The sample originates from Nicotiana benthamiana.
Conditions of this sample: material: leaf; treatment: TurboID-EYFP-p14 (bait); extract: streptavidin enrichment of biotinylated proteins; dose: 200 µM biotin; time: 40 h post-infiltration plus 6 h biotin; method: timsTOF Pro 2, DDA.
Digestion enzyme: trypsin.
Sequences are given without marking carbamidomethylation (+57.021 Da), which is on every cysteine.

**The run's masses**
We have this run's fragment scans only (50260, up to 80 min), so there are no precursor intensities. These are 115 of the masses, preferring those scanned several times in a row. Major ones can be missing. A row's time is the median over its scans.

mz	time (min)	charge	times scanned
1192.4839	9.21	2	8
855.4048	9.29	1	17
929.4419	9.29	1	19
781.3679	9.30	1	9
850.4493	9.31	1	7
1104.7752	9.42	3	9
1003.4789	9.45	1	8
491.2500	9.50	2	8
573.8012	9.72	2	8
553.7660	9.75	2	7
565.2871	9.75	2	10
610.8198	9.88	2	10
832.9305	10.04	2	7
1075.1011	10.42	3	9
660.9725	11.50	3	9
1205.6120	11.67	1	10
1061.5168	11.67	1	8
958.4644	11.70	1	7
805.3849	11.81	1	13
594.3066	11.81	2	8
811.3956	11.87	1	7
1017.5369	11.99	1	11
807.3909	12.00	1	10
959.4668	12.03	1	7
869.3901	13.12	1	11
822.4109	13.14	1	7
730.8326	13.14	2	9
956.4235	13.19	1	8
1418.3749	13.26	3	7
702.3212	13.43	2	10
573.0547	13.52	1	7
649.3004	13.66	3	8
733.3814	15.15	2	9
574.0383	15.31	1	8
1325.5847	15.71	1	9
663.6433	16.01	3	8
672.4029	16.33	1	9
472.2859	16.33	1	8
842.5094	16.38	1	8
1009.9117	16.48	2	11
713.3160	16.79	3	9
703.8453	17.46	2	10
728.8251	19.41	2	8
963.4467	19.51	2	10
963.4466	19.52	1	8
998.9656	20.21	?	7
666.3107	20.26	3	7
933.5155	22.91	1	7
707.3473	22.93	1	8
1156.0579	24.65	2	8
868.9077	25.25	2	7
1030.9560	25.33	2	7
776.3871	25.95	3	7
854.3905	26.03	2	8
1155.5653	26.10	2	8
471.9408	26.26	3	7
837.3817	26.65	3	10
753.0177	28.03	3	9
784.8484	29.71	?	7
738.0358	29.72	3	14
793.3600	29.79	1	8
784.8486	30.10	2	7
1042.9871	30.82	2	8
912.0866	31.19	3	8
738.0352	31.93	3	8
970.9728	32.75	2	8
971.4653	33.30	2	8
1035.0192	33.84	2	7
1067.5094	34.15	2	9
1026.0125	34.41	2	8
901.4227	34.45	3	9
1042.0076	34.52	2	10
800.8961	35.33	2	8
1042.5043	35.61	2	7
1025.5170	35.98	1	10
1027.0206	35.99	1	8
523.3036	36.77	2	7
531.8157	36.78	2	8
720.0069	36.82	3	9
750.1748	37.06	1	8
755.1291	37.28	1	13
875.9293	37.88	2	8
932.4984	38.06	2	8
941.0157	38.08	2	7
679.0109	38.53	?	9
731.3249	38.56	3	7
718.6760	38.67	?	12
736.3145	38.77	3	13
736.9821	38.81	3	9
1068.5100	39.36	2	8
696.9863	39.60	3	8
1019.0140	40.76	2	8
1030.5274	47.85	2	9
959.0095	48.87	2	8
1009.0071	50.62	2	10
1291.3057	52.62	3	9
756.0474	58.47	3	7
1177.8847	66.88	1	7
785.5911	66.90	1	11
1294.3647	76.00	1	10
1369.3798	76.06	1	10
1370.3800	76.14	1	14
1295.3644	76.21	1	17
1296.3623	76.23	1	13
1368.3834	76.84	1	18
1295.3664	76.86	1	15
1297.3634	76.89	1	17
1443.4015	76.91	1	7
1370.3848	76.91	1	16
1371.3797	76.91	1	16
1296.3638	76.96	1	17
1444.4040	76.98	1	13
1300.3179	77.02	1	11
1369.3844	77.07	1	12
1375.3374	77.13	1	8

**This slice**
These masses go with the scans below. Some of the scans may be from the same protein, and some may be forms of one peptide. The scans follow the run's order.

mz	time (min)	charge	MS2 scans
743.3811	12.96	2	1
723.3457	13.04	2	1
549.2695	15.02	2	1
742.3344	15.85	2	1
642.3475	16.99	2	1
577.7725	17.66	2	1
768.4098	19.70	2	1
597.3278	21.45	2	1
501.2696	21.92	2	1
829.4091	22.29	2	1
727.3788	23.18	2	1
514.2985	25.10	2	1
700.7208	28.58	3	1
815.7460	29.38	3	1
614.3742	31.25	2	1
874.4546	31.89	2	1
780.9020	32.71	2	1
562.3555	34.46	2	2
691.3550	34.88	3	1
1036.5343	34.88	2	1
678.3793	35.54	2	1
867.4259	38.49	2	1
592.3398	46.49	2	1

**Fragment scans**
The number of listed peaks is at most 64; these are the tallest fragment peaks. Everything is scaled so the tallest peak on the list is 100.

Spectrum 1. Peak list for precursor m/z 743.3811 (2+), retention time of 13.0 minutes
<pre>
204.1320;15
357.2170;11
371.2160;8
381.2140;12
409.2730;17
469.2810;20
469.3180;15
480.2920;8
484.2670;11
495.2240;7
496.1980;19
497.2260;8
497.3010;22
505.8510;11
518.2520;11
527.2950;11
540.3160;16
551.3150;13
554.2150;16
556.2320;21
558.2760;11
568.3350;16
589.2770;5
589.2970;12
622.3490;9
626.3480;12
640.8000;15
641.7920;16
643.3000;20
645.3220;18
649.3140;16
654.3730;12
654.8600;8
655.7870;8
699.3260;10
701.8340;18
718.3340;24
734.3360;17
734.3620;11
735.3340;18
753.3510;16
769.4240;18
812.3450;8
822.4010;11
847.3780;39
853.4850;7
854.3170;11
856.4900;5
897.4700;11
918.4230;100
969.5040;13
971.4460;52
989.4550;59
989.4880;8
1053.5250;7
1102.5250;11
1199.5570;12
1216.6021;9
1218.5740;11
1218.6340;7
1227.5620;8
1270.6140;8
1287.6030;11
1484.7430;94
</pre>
Plausible peptides:
1. VVANLAAEEANQEK	0.99
Peaks accounted for:
| m/z | ion |
|---|---|
| 518.25 | y4 |
| 589.30 | y5 |
| 718.33 | y6 |
| 847.38 | y7 |
| 918.42 | y8 |
| 989.46 | y9 |
| 495.22 | y9²⁺ |
| 1102.53 | y10 |
| 1216.60 | y11 |
| 1287.60 | y12 |
| 497.30 | b5 |
| 568.34 | b6 |
| 897.47 | b9 |
| 971.45 | y9-H2O |
| 1199.56 | y11-NH3 |
| 1270.61 | y12-NH3 |
| 551.32 | b6-NH3 |
| 622.35 | b7-NH3 |
| 734.36 | p-H2O²⁺ |

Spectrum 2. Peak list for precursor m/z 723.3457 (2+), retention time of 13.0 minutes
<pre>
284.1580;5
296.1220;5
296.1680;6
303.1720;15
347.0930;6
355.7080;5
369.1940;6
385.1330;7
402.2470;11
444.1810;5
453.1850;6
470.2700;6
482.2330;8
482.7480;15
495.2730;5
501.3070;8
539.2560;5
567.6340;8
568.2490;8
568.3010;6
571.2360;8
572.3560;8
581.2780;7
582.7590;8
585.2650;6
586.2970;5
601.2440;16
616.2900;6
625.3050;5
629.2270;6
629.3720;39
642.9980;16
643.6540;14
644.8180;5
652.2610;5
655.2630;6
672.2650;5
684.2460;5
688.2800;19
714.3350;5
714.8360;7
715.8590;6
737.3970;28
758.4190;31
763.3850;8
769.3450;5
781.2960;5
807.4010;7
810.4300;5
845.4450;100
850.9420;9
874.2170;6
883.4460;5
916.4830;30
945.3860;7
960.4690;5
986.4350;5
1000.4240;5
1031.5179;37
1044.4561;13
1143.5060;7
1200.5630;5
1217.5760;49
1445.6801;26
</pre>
Plausible peptides:
1. DLGEDASEGAVVQR	0.99
Peaks accounted for:
| m/z | ion |
|---|---|
| 303.17 | y2 |
| 402.25 | y3 |
| 501.31 | y4 |
| 572.36 | y5 |
| 629.37 | y6 |
| 758.42 | y7 |
| 845.45 | y8 |
| 916.48 | y9 |
| 1031.52 | y10 |
| 1217.58 | y12 |
| 601.24 | b6 |
| 688.28 | b7 |
| 945.39 | b10 |
| 1044.46 | b11 |
| 1143.51 | b12 |
| 1200.56 | y12-NH3 |
| 714.34 | p-H2O²⁺ |
| 714.84 | p-NH3²⁺ |
| 1445.68 | p |

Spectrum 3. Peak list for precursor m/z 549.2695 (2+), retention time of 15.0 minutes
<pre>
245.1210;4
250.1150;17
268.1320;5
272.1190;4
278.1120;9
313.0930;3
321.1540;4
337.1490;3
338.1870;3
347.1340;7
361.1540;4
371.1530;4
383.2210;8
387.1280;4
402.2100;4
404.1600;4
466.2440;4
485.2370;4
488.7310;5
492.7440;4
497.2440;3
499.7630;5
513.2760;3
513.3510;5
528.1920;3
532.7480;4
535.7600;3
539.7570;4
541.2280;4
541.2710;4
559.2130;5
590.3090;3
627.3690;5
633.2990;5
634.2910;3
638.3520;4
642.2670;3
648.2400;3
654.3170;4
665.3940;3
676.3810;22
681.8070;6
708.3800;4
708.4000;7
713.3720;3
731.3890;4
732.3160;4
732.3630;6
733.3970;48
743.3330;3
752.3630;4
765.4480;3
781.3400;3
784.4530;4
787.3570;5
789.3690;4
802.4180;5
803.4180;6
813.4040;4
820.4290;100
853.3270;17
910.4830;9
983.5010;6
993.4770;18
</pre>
Plausible peptides:
1. NYSGPLQYR	0.99
Peaks accounted for:
| m/z | ion |
|---|---|
| 338.19 | y2 |
| 466.24 | y3 |
| 676.38 | y5 |
| 733.40 | y6 |
| 820.43 | y7 |
| 983.50 | y8 |
| 278.11 | b2 |
| 321.15 | y2-NH3 |
| 802.42 | y7-H2O |
| 803.42 | y7-NH3 |
| 402.21 | y7-NH3²⁺ |
| 347.13 | b3-H2O |
| 404.16 | b4-H2O |
| 743.33 | b7-NH3 |
| 250.12 | a2 |
| 337.15 | a3 |

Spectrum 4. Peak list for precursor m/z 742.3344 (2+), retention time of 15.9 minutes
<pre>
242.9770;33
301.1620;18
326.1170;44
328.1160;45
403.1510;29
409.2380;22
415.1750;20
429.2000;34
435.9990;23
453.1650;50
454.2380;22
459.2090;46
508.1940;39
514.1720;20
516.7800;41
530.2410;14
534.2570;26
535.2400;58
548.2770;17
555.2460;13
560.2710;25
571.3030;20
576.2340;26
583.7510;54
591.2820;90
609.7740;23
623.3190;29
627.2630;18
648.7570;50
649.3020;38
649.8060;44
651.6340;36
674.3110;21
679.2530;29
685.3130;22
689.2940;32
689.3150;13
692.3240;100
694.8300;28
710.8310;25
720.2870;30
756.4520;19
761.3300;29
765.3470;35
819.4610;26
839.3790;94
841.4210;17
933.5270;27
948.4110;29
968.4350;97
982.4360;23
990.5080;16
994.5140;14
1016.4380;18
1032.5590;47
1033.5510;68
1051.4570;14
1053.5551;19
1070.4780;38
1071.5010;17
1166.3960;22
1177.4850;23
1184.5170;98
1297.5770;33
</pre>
Plausible peptides:
1. DAIDTEFTGSDGQK	0.99
Peaks accounted for:
| m/z | ion |
|---|---|
| 534.26 | y5 |
| 591.28 | y6 |
| 692.32 | y7 |
| 839.38 | y8 |
| 968.44 | y9 |
| 535.24 | y10²⁺ |
| 1184.52 | y11 |
| 1297.58 | y12 |
| 649.30 | y12²⁺ |
| 415.18 | b4 |
| 674.31 | y7-H2O |
| 1051.46 | y10-H2O |
| 583.75 | y11-H2O²⁺ |
| 627.26 | b6-H2O |
| 459.21 | int(IDTE) |
| 649.81 | y12²⁺ isotope |

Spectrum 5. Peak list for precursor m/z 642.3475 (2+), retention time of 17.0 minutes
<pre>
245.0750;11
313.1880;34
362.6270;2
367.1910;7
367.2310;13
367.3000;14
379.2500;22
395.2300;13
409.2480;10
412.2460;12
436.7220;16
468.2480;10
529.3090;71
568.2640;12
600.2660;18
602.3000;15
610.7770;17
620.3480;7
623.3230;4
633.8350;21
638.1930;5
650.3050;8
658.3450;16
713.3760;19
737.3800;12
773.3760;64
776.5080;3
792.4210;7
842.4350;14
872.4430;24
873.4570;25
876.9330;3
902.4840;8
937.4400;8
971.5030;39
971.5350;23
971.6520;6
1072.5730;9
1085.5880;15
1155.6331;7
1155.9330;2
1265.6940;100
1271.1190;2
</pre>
Plausible peptides:
1. QAIVVDEPGVTR	0.99
Peaks accounted for:
| m/z | ion |
|---|---|
| 529.31 | y5 |
| 658.35 | y6 |
| 773.38 | y7 |
| 872.44 | y8 |
| 436.72 | y8²⁺ |
| 971.50 | y9 |
| 1155.63 | y11 |
| 313.19 | b3 |
| 395.23 | b4-NH3 |
| 737.38 | b7-H2O |
| 633.84 | p-NH3²⁺ |
| 245.08 | int(DE) |

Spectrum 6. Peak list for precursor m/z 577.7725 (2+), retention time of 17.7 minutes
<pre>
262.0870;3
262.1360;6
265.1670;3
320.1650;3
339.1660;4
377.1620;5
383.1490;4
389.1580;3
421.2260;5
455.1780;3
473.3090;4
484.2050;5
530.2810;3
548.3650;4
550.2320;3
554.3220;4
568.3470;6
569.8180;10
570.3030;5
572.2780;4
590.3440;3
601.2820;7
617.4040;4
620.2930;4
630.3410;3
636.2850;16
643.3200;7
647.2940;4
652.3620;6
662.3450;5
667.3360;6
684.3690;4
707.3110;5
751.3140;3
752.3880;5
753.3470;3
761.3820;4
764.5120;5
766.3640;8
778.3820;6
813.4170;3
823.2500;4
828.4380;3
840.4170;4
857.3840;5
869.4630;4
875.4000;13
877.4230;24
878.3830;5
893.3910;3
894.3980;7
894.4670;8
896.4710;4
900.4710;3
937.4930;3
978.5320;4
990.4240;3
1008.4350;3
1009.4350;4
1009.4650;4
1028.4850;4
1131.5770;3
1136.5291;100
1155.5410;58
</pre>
Plausible peptides:
1. EMKFELDDK	0.95
Peaks accounted for:
| m/z | ion |
|---|---|
| 262.14 | y2 |
| 377.16 | y3 |
| 766.36 | y6 |
| 894.47 | y7 |
| 778.38 | b6 |
| 893.39 | b7 |
| 1008.44 | b8 |
| 601.28 | y5-H2O |
| 877.42 | y7-NH3 |
| 647.29 | b5-H2O |
| 875.40 | b7-H2O |
| 990.42 | b8-H2O |

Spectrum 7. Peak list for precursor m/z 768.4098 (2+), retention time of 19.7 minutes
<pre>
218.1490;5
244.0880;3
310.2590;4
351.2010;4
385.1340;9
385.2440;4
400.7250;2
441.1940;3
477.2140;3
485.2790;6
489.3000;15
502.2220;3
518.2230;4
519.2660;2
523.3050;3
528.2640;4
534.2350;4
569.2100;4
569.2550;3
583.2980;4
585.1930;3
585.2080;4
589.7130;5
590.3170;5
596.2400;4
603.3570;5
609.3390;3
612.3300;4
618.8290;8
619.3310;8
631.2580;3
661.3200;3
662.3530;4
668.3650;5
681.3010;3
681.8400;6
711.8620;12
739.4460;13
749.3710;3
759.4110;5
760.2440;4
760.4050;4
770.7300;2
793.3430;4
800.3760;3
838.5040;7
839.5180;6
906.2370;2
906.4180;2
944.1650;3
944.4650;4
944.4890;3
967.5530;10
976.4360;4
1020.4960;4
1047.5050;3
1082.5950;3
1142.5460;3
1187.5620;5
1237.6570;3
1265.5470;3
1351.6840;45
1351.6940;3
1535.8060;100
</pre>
Plausible peptides:
1. IADGPDEVHLGTIAK	0.99
Peaks accounted for:
| m/z | ion |
|---|---|
| 218.15 | y2 |
| 489.30 | y5 |
| 739.45 | y7 |
| 838.50 | y8 |
| 967.55 | y9 |
| 590.32 | y11²⁺ |
| 618.83 | y12²⁺ |
| 1351.68 | y13 |
| 711.86 | y14²⁺ |
| 569.26 | b6 |
| 1047.51 | b10 |
| 1187.56 | b12-H2O |
| 1535.81 | p |
| 385.13 | int(DGPD) |
| 385.24 | int(LGTI) |
| 441.19 | int(PDEV) |
| 619.33 | y12²⁺ isotope |

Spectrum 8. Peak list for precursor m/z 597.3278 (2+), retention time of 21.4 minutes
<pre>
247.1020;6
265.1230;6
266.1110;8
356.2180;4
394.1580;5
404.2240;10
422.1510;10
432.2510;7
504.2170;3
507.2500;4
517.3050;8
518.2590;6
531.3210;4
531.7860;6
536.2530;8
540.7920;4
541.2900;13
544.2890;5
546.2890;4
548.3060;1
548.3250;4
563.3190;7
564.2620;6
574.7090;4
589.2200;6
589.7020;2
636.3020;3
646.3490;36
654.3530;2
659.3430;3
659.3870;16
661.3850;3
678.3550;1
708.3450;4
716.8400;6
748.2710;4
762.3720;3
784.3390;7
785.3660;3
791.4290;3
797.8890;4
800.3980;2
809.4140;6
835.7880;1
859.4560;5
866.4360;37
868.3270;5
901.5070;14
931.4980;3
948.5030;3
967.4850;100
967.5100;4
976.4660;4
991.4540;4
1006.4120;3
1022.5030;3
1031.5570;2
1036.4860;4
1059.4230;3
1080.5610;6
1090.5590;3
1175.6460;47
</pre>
Plausible peptides:
1. ILTGYEITGAR	0.99
Peaks accounted for:
| m/z | ion |
|---|---|
| 404.22 | y4 |
| 517.31 | y5 |
| 646.35 | y6 |
| 809.41 | y7 |
| 866.44 | y8 |
| 967.49 | y9 |
| 1080.56 | y10 |
| 540.79 | y10²⁺ |
| 548.31 | b5 |
| 948.50 | b9 |
| 531.79 | y10-H2O²⁺ |
| 659.34 | b6-H2O |

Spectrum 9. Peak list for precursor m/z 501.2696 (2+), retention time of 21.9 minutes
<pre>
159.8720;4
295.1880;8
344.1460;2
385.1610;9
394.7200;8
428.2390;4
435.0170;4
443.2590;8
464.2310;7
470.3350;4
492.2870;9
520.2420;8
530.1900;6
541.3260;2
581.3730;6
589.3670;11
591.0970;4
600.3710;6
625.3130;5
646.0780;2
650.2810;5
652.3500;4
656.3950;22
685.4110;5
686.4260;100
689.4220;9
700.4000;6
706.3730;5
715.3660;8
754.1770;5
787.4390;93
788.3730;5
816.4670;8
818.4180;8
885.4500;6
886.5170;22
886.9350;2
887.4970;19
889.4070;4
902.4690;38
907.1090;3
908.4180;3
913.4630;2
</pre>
Plausible peptides:
1. VDMGEPILK	0.95
Peaks accounted for:
| m/z | ion |
|---|---|
| 470.34 | y4 |
| 656.40 | y6 |
| 787.44 | y7 |
| 902.47 | y8 |
| 581.37 | y5-H2O |
| 885.45 | y8-NH3 |
| 385.16 | b4-H2O |

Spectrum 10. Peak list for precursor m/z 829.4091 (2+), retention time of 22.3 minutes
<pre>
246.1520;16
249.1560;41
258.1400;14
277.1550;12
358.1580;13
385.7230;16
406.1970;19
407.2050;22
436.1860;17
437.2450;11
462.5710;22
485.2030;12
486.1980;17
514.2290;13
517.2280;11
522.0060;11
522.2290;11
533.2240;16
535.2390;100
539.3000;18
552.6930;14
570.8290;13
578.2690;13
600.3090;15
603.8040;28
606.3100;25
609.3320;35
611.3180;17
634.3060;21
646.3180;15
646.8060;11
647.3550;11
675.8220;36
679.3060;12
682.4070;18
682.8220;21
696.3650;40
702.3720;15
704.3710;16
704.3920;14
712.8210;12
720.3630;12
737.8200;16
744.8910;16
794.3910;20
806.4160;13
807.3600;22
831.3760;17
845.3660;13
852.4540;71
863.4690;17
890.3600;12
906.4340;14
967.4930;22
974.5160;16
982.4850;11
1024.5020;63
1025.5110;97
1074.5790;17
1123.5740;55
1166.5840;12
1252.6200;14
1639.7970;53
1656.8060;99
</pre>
Plausible peptides:
1. LYEEVGDGVSATVYR	0.99
Peaks accounted for:
| m/z | ion |
|---|---|
| 437.25 | y3 |
| 609.33 | y5 |
| 696.37 | y6 |
| 852.45 | y8 |
| 967.49 | y9 |
| 1024.50 | y10 |
| 1123.57 | y11 |
| 1252.62 | y12 |
| 277.16 | b2 |
| 406.20 | b3 |
| 535.24 | b4 |
| 634.31 | b5 |
| 682.82 | y13-NH3²⁺ |
| 517.23 | b4-H2O |
| 845.37 | b8-H2O |
| 249.16 | a2 |
| 606.31 | a5 |
| 358.16 | int(EEV) |

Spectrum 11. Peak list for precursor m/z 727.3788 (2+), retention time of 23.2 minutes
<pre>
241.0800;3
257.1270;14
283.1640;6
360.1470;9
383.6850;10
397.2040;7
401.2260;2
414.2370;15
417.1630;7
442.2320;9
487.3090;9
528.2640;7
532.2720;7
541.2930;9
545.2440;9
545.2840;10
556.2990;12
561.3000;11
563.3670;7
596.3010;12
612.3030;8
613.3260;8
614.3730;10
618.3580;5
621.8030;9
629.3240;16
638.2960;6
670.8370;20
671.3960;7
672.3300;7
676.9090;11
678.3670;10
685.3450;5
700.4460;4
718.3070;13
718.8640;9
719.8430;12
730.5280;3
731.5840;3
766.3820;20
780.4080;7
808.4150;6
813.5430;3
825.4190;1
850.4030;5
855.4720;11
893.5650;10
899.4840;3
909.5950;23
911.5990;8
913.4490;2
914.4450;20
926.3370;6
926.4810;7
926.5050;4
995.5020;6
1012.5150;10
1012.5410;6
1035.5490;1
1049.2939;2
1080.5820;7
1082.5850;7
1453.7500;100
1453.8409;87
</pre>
Plausible peptides:
1. IDNVVFHPIEDR	0.99
Peaks accounted for:
| m/z | ion |
|---|---|
| 532.27 | y4 |
| 629.32 | y5 |
| 766.38 | y6 |
| 913.45 | y7 |
| 1012.52 | y8 |
| 556.30 | y9²⁺ |
| 613.33 | y10²⁺ |
| 670.84 | y11²⁺ |
| 442.23 | b4 |
| 541.29 | b5 |
| 825.42 | b7 |
| 1035.55 | b9 |
| 612.30 | y5-NH3 |
| 995.50 | y8-NH3 |
| 808.42 | b7-NH3 |
| 414.24 | a4 |
| 718.86 | p-NH3²⁺ |

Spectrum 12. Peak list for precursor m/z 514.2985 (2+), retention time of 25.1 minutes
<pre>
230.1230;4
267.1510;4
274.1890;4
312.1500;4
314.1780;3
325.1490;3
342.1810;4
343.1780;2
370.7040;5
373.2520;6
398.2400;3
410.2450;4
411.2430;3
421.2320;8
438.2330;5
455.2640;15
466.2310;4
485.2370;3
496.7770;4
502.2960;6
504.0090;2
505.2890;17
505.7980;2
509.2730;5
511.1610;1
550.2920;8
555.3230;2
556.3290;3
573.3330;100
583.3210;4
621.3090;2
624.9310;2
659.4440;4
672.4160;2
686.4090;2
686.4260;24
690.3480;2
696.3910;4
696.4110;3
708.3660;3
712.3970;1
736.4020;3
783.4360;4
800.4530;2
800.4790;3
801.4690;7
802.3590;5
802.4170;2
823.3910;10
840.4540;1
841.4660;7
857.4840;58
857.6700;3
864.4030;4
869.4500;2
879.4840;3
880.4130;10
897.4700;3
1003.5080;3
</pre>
Plausible peptides:
1. GIGNIAEVVR	0.99
Peaks accounted for:
| m/z | ion |
|---|---|
| 274.19 | y2 |
| 373.25 | y3 |
| 502.30 | y4 |
| 573.33 | y5 |
| 686.43 | y6 |
| 800.45 | y7 |
| 857.48 | y8 |
| 342.18 | b4 |
| 455.26 | b5 |
| 555.32 | y5-H2O |
| 783.44 | y7-NH3 |
| 840.45 | y8-NH3 |
| 325.15 | b4-NH3 |
| 438.23 | b5-NH3 |
| 509.27 | b6-NH3 |
| 736.40 | b8-H2O |
| 505.29 | p-H2O²⁺ |
| 398.24 | int(IGNI) |

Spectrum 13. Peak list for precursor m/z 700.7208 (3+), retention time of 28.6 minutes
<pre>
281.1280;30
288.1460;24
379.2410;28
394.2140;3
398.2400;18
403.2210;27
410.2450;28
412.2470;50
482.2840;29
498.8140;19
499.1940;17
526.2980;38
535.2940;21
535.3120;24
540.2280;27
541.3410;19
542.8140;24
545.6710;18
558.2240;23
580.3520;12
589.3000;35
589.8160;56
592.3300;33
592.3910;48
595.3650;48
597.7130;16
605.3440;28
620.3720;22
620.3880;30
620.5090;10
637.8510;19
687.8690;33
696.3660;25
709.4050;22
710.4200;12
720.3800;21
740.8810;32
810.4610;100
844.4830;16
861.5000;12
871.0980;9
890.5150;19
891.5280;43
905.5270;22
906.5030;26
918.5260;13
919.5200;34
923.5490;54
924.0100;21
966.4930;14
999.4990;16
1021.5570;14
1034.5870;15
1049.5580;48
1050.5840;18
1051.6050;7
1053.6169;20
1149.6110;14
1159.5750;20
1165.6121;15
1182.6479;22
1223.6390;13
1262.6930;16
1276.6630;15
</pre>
Plausible peptides:
1. GRPVPIPGSGMQLTNIAHVR	0.99
Peaks accounted for:
| m/z | ion |
|---|---|
| 482.28 | y4 |
| 595.37 | y5 |
| 709.41 | y6 |
| 810.46 | y7 |
| 923.55 | y8 |
| 1051.61 | y9 |
| 526.30 | y9²⁺ |
| 1182.65 | y10 |
| 740.88 | y14²⁺ |
| 410.25 | b4 |
| 620.39 | b6 |
| 861.50 | b9 |
| 918.53 | b10 |
| 1049.56 | b11 |
| 589.30 | b12²⁺ |
| 696.37 | b14²⁺ |
| 394.21 | y3-NH3 |
| 905.53 | y8-H2O |
| 906.50 | y8-NH3 |
| 1034.59 | y9-NH3 |
| 1165.61 | y10-NH3 |
| 844.48 | b9-NH3 |
| 687.87 | b14-NH3²⁺ |
| 592.39 | a6 |
| 890.52 | a10 |
| 1021.56 | a11 |
| 1050.58 | p²⁺ |

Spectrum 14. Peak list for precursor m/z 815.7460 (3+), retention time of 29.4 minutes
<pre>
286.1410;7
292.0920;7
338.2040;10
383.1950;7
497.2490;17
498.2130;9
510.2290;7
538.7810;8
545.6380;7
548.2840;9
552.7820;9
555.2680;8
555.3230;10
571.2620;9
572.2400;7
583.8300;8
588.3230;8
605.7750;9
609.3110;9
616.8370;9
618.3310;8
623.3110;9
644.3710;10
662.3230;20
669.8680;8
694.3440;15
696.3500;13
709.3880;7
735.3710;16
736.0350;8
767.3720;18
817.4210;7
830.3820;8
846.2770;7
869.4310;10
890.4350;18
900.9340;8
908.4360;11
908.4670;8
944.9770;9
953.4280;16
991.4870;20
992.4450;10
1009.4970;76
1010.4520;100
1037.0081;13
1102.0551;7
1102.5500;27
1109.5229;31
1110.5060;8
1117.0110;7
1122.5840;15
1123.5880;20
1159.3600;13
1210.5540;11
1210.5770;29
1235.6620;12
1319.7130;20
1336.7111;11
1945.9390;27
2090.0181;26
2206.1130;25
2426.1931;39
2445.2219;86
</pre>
Plausible peptides:
1. ELLGSGHDVTILTVGEESSDKMK	0.99
Peaks accounted for:
| m/z | ion |
|---|---|
| 953.43 | y8 |
| 1010.45 | y9 |
| 1109.52 | y10 |
| 555.27 | y10²⁺ |
| 1210.55 | y11 |
| 605.78 | y11²⁺ |
| 662.32 | y12²⁺ |
| 944.98 | y17²⁺ |
| 1945.94 | y18 |
| 2090.02 | y20 |
| 1102.06 | y21²⁺ |
| 694.34 | b7 |
| 908.44 | b9 |
| 1009.50 | b10 |
| 1122.58 | b11 |
| 1235.66 | b12 |
| 618.33 | b12²⁺ |
| 1336.71 | b13 |
| 992.45 | y9-H2O |
| 1037.01 | y20-NH3²⁺ |
| 338.20 | b3-H2O |
| 890.44 | b9-H2O |
| 991.49 | b10-H2O |
| 552.78 | b11-H2O²⁺ |
| 709.39 | b14-H2O²⁺ |
| 2445.22 | p |
| 286.14 | int(VGE) |
| 1123.59 | b11 isotope |

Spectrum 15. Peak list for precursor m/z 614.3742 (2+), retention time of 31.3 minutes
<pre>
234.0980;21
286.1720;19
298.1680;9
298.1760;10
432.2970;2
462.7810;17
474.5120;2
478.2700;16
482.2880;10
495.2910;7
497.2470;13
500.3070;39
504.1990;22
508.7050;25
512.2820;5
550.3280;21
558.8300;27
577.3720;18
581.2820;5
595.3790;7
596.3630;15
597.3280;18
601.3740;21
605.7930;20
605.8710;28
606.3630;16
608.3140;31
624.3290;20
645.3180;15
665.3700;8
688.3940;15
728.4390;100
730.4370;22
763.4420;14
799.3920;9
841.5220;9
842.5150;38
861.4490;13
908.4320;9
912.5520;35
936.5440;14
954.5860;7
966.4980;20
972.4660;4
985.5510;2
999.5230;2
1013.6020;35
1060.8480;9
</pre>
Plausible peptides:
1. LTTAILNQVVR	0.90
Peaks accounted for:
| m/z | ion |
|---|---|
| 728.44 | y6 |
| 841.52 | y7 |
| 912.55 | y8 |
| 1013.60 | y9 |
| 500.31 | b5 |
| 298.18 | b3-H2O |
| 482.29 | b5-H2O |
| 595.38 | b6-H2O |
| 936.54 | b9-H2O |

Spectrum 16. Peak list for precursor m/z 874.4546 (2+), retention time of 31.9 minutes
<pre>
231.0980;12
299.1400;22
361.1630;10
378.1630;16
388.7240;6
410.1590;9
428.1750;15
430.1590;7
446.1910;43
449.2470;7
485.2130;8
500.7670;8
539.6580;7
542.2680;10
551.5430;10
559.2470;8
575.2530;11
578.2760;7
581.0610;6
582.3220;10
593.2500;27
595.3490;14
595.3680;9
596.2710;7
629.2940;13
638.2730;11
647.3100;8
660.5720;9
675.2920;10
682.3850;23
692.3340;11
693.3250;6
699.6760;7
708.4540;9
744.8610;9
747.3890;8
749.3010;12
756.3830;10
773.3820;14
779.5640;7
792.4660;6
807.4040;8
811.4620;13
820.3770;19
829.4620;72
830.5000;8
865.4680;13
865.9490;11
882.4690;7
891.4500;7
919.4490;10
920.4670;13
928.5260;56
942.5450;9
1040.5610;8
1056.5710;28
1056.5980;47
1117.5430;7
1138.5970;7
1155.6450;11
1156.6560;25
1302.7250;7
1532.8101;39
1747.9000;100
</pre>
Plausible peptides:
1. TNTEFVQVFSPTHLK	0.99
Peaks accounted for:
| m/z | ion |
|---|---|
| 595.35 | y5 |
| 682.39 | y6 |
| 829.46 | y7 |
| 928.53 | y8 |
| 1056.57 | y9 |
| 1155.65 | y10 |
| 1302.73 | y11 |
| 1532.81 | y13 |
| 446.19 | b4 |
| 593.25 | b5 |
| 692.33 | b6 |
| 820.38 | b7 |
| 919.45 | b8 |
| 744.86 | b13²⁺ |
| 811.46 | y7-H2O |
| 299.14 | b3-H2O |
| 428.18 | b4-H2O |
| 575.25 | b5-H2O |
| 675.29 | b6-NH3 |
| 891.45 | a8 |
| 865.95 | p-NH3²⁺ |
| 1747.90 | p |
| 231.10 | int(TE) |
| 378.16 | int(TEF) |
| 449.25 | int(PTHL) |

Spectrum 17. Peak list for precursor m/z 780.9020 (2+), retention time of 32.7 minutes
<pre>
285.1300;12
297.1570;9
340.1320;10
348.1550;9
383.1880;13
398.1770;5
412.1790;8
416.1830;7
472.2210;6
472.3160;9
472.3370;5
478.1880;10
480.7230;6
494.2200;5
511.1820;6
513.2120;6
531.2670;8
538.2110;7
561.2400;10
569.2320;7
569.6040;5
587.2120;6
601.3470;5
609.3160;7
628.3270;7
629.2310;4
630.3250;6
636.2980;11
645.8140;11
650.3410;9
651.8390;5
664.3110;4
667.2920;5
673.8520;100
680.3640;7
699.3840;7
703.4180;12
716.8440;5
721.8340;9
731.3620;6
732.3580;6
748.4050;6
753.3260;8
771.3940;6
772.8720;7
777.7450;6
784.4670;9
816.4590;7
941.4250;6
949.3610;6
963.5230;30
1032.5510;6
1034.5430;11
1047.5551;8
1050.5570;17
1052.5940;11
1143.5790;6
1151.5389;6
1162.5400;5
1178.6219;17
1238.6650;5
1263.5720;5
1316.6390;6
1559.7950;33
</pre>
Plausible peptides:
1. VDPAQSFNTEALLR	0.99
Peaks accounted for:
| m/z | ion |
|---|---|
| 472.32 | y4 |
| 816.46 | y7 |
| 963.52 | y8 |
| 1050.56 | y9 |
| 1178.62 | y10 |
| 673.85 | y12²⁺ |
| 731.36 | y13²⁺ |
| 383.19 | b4 |
| 1032.55 | y9-H2O |
| 494.22 | b5-NH3 |
| 297.16 | int(PAQ) |
| 412.18 | int(DPAQ) |

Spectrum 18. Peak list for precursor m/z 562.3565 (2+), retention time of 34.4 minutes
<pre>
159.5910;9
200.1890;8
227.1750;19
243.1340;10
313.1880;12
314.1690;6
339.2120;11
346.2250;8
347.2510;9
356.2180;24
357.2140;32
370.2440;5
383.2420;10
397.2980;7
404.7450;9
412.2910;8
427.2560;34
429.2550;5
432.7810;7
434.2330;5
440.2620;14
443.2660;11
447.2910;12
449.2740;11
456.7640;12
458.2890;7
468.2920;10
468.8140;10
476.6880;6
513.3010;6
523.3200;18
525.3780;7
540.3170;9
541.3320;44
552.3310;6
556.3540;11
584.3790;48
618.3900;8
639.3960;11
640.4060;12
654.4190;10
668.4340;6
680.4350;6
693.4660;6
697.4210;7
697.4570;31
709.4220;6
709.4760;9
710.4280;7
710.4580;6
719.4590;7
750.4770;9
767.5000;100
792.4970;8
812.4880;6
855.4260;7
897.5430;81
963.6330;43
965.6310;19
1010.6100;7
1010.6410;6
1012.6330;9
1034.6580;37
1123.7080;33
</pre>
Plausible peptides:
1. ILEALKVPVAA	0.99
Peaks accounted for:
| m/z | ion |
|---|---|
| 357.21 | y4 |
| 584.38 | y6 |
| 697.46 | y7 |
| 897.54 | y9 |
| 449.27 | y9²⁺ |
| 1010.61 | y10 |
| 227.18 | b2 |
| 356.22 | b3 |
| 427.26 | b4 |
| 668.43 | b6 |
| 767.50 | b7 |
| 432.78 | b8²⁺ |
| 963.63 | b9 |
| 1034.66 | b10 |
| 680.44 | y7-NH3 |
| 440.26 | y9-H2O²⁺ |
| 750.48 | b7-NH3 |
| 1123.71 | p |
| 243.13 | int(LE) |
| 314.17 | int(LEA) |
| 412.29 | int(ALKV) |

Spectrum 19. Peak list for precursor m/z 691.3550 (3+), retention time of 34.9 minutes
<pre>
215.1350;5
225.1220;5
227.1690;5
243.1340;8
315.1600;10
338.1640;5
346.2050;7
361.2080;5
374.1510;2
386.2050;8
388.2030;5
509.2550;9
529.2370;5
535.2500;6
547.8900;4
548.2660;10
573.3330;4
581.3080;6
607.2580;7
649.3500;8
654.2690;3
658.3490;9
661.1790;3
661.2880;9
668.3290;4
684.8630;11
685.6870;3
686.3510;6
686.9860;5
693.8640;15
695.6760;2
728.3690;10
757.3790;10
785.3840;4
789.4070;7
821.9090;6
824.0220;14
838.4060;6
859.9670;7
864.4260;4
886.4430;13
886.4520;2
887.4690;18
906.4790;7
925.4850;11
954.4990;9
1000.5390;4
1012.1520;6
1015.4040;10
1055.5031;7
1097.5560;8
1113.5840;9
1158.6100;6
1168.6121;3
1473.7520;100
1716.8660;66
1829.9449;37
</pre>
Plausible peptides:
1. EILGWSATTNLPEDLKER	0.90
Peaks accounted for:
| m/z | ion |
|---|---|
| 789.41 | y6 |
| 886.45 | y7 |
| 1113.58 | y9 |
| 658.35 | y11²⁺ |
| 693.86 | y12²⁺ |
| 1473.75 | y13 |
| 1716.87 | y15 |
| 1829.94 | y16 |
| 243.13 | b2 |
| 686.35 | b6 |
| 757.38 | b7 |
| 386.21 | y6-H2O²⁺ |
| 649.35 | y11-H2O²⁺ |
| 684.86 | y12-H2O²⁺ |
| 728.37 | y13-H2O²⁺ |
| 821.91 | y14-NH3²⁺ |
| 906.48 | y16-H2O²⁺ |
| 225.12 | b2-H2O |
| 581.31 | b5-H2O |
| 668.33 | b6-H2O |
| 1055.50 | b10-H2O |
| 1168.61 | b11-H2O |
| 215.14 | a2 |
| 685.69 | p-NH3³⁺ |

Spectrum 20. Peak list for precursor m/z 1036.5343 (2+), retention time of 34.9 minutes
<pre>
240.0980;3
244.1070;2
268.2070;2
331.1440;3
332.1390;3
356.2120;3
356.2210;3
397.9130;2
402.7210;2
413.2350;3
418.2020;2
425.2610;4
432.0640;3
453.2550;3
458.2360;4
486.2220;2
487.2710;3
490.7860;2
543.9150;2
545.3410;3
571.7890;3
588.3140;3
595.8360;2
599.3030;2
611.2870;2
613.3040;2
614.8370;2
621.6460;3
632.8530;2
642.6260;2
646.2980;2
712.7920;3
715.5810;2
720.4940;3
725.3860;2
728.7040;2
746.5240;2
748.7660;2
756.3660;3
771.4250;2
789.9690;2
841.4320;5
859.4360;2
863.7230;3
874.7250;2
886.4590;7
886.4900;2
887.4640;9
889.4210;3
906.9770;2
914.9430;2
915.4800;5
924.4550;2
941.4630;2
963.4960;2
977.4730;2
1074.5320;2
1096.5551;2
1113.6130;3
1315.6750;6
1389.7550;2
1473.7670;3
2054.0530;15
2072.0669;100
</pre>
Plausible peptides:
1. EILGWSATTNLPEDLKER	0.90
Peaks accounted for:
| m/z | ion |
|---|---|
| 545.34 | y4 |
| 886.46 | y7 |
| 1315.68 | y11 |
| 1473.77 | y13 |
| 915.48 | y16²⁺ |
| 356.22 | b3 |
| 413.24 | b4 |
| 1096.56 | y9-NH3 |
| 599.30 | y10-NH3²⁺ |
| 906.98 | y16-NH3²⁺ |
| 963.50 | y17-NH3²⁺ |
| 941.46 | b9-H2O |
| 2072.07 | p |

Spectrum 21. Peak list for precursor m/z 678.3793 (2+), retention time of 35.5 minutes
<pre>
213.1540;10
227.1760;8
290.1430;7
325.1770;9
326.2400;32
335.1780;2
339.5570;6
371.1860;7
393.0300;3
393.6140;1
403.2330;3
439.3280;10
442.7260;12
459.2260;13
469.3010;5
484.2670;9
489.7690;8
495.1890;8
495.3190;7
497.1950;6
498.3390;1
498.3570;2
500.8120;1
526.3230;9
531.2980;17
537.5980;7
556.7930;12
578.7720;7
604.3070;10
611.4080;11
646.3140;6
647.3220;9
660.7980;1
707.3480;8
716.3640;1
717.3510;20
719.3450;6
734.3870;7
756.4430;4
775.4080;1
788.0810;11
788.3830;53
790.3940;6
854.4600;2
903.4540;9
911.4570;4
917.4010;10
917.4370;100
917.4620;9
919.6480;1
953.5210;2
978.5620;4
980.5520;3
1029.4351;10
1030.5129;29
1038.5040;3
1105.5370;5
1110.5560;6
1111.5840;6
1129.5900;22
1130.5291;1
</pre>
Plausible peptides:
1. LLVLEAADQLDR	0.99
Peaks accounted for:
| m/z | ion |
|---|---|
| 290.14 | y2 |
| 403.23 | y3 |
| 531.30 | y4 |
| 646.31 | y5 |
| 717.35 | y6 |
| 788.38 | y7 |
| 917.44 | y8 |
| 459.23 | y8²⁺ |
| 1030.51 | y9 |
| 1129.59 | y10 |
| 227.18 | b2 |
| 326.24 | b3 |
| 439.33 | b4 |
| 953.52 | b9 |
| 1111.58 | y10-H2O |
| 556.79 | y10-NH3²⁺ |

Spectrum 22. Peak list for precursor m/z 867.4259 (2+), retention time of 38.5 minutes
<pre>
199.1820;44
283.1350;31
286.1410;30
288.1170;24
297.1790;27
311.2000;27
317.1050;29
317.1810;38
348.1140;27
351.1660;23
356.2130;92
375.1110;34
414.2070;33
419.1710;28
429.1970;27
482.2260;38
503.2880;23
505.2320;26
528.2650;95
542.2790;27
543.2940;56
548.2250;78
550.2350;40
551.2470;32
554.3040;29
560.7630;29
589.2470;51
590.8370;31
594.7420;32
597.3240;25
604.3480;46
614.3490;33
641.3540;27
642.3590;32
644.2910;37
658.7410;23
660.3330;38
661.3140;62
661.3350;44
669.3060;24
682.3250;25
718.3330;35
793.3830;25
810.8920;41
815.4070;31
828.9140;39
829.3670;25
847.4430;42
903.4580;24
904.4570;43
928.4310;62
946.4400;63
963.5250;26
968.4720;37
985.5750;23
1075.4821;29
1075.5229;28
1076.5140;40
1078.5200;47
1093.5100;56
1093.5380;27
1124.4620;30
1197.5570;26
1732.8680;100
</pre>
Plausible peptides:
1. ILEGEVFDAVLDNN[+0.9840]GK	0.45
2. ILEGEVFDAVLDN[+0.9840]NGK	0.15
Same sequence; the site is what is uncertain.
Fragments explained for the first candidate:
| m/z | ion |
|---|---|
| 548.23 | y5 |
| 661.31 | y6 |
| 946.44 | y9 |
| 1093.51 | y10 |
| 810.89 | y15²⁺ |
| 356.21 | b3 |
| 542.28 | b5 |
| 641.35 | b6 |
| 903.46 | b8 |
| 644.29 | y6-NH3 |
| 928.43 | y9-H2O |
| 1075.52 | y10-H2O |
| 199.18 | a2 |
| 429.20 | int(LEGE) |

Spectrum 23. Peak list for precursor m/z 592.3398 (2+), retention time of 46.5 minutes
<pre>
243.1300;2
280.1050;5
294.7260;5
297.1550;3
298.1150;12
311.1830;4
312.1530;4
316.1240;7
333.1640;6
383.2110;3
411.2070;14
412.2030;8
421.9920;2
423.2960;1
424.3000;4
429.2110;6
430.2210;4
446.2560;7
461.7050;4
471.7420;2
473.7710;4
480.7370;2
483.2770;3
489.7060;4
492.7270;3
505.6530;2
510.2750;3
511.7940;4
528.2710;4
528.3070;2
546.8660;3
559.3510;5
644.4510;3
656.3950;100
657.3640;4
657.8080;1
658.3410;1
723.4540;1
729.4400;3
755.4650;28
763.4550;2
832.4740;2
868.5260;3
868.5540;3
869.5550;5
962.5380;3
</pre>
Plausible peptides:
1. EWLVPLLEGK	0.99
Peaks accounted for:
| m/z | ion |
|---|---|
| 446.26 | y4 |
| 559.35 | y5 |
| 656.40 | y6 |
| 755.47 | y7 |
| 868.55 | y8 |
| 316.12 | b2 |
| 429.21 | b3 |
| 298.12 | b2-H2O |
| 411.21 | b3-H2O |
| 510.28 | b4-H2O |
| 962.54 | b8-H2O |
| 423.30 | int(LVPL) |

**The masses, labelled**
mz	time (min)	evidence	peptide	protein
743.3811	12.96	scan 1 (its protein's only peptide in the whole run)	VVANLAAEEANQEK	Kinesin-like protein (A0A1U7VFY8) (rests on one peptide)
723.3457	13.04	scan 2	DLGEDASEGAVVQR	Serine/threonine-protein kinase BLUS1 (A0A1U7XJR3)
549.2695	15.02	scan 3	NYSGPLQYR	Serine/threonine-protein kinase BLUS1 (A0A1U7XJR3)
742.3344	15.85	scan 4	DAIDTEFTGSDGQK	YphC
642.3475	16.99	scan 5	QAIVVDEPGVTR	YphC
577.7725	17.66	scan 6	EMKFELDDK	Chloroplast stem-loop binding protein of 41 kDa a, chloroplastic (A0A1U7YBU4)
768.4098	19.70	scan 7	IADGPDEVHLGTIAK	Acyl-CoA dehydrogenase family member 10 (A0A1U7VH76)
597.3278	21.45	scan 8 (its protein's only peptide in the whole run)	ILTGYEITGAR	nad2 (rests on one peptide)
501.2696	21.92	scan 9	VDMGEPILK	diaminopimelate epimerase (A0A1U7WJV5)
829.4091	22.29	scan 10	LYEEVGDGVSATVYR	Serine/threonine-protein kinase BLUS1 (A0A1U7XJR3)
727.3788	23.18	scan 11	IDNVVFHPIEDR	Acyl-CoA dehydrogenase family member 10 (A0A1U7VH76)
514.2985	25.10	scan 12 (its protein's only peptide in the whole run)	GIGNIAEVVR	Formin-like protein (A0A1U7V4S7) (rests on one peptide)
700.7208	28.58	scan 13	GRPVPIPGSGMQLTNIAHVR	Chloroplast stem-loop binding protein of 41 kDa a, chloroplastic (A0A1U7YBU4)
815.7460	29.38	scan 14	ELLGSGHDVTILTVGEESSDKMK	Chloroplast stem-loop binding protein of 41 kDa a, chloroplastic (A0A1U7YBU4)
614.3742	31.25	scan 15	LTTAILNQVVR	YphC
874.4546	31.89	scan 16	TNTEFVQVFSPTHLK	diaminopimelate epimerase (A0A1U7WJV5)
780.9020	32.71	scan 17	VDPAQSFNTEALLR	Acyl-CoA dehydrogenase family member 10 (A0A1U7VH76)
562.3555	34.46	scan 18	ILEALKVPVAA	Chloroplast stem-loop binding protein of 41 kDa a, chloroplastic (A0A1U7YBU4)
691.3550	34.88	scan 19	EILGWSATTNLPEDLKER	Chloroplast stem-loop binding protein of 41 kDa a, chloroplastic (A0A1U7YBU4)
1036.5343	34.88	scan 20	EILGWSATTNLPEDLKER	Chloroplast stem-loop binding protein of 41 kDa a, chloroplastic (A0A1U7YBU4)
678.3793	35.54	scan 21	LLVLEAADQLDR	a variant or close relative of Acyl-CoA dehydrogenase family member 10 (A0A1U7VH76)
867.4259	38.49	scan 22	ILEGEVFDAVLDNN[+0.9840]GK (only a guess)	Chloroplast stem-loop binding protein of 41 kDa a, chloroplastic (A0A1U7YBU4), if the peptide is right
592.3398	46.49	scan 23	EWLVPLLEGK	Acyl-CoA dehydrogenase family member 10 (A0A1U7VH76)

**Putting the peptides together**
- Scans 2, 3 and 10: 3 peptides of Serine/threonine-protein kinase BLUS1 (LOC104234796, A0A1U7XJR3, Nicotiana sylvestris). These scans cover residues 18-32, 517-525 and 529-542 of its 675 residues.
- Scans 4, 5 and 15: 3 peptides of GTPase Der (YphC, R4N342, Nicotiana benthamiana). These scans cover residues 173-184, 392-405 and 539-549 of its 651 residues.
- Scans 6, 13, 14, 18, 19 and 20: 5 peptides of Chloroplast stem-loop binding protein of 41 kDa a, chloroplastic (LOC104242851, A0A1U7YBU4, Nicotiana sylvestris). These scans cover residues 98-120, 254-273, 353-370 and 383-402 of its 402 residues. Scan 22 may belong here too.
- Scans 7, 11, 17, 21 and 23: 5 peptides of Acyl-CoA dehydrogenase family member 10 (LOC104213400, A0A1U7VH76, Nicotiana sylvestris) or of its close relatives.
- Scans 9 and 16: 2 peptides of diaminopimelate epimerase (LOC104224558, A0A1U7WJV5, Nicotiana sylvestris). These scans cover residues 199-207 and 282-296 of its 367 residues.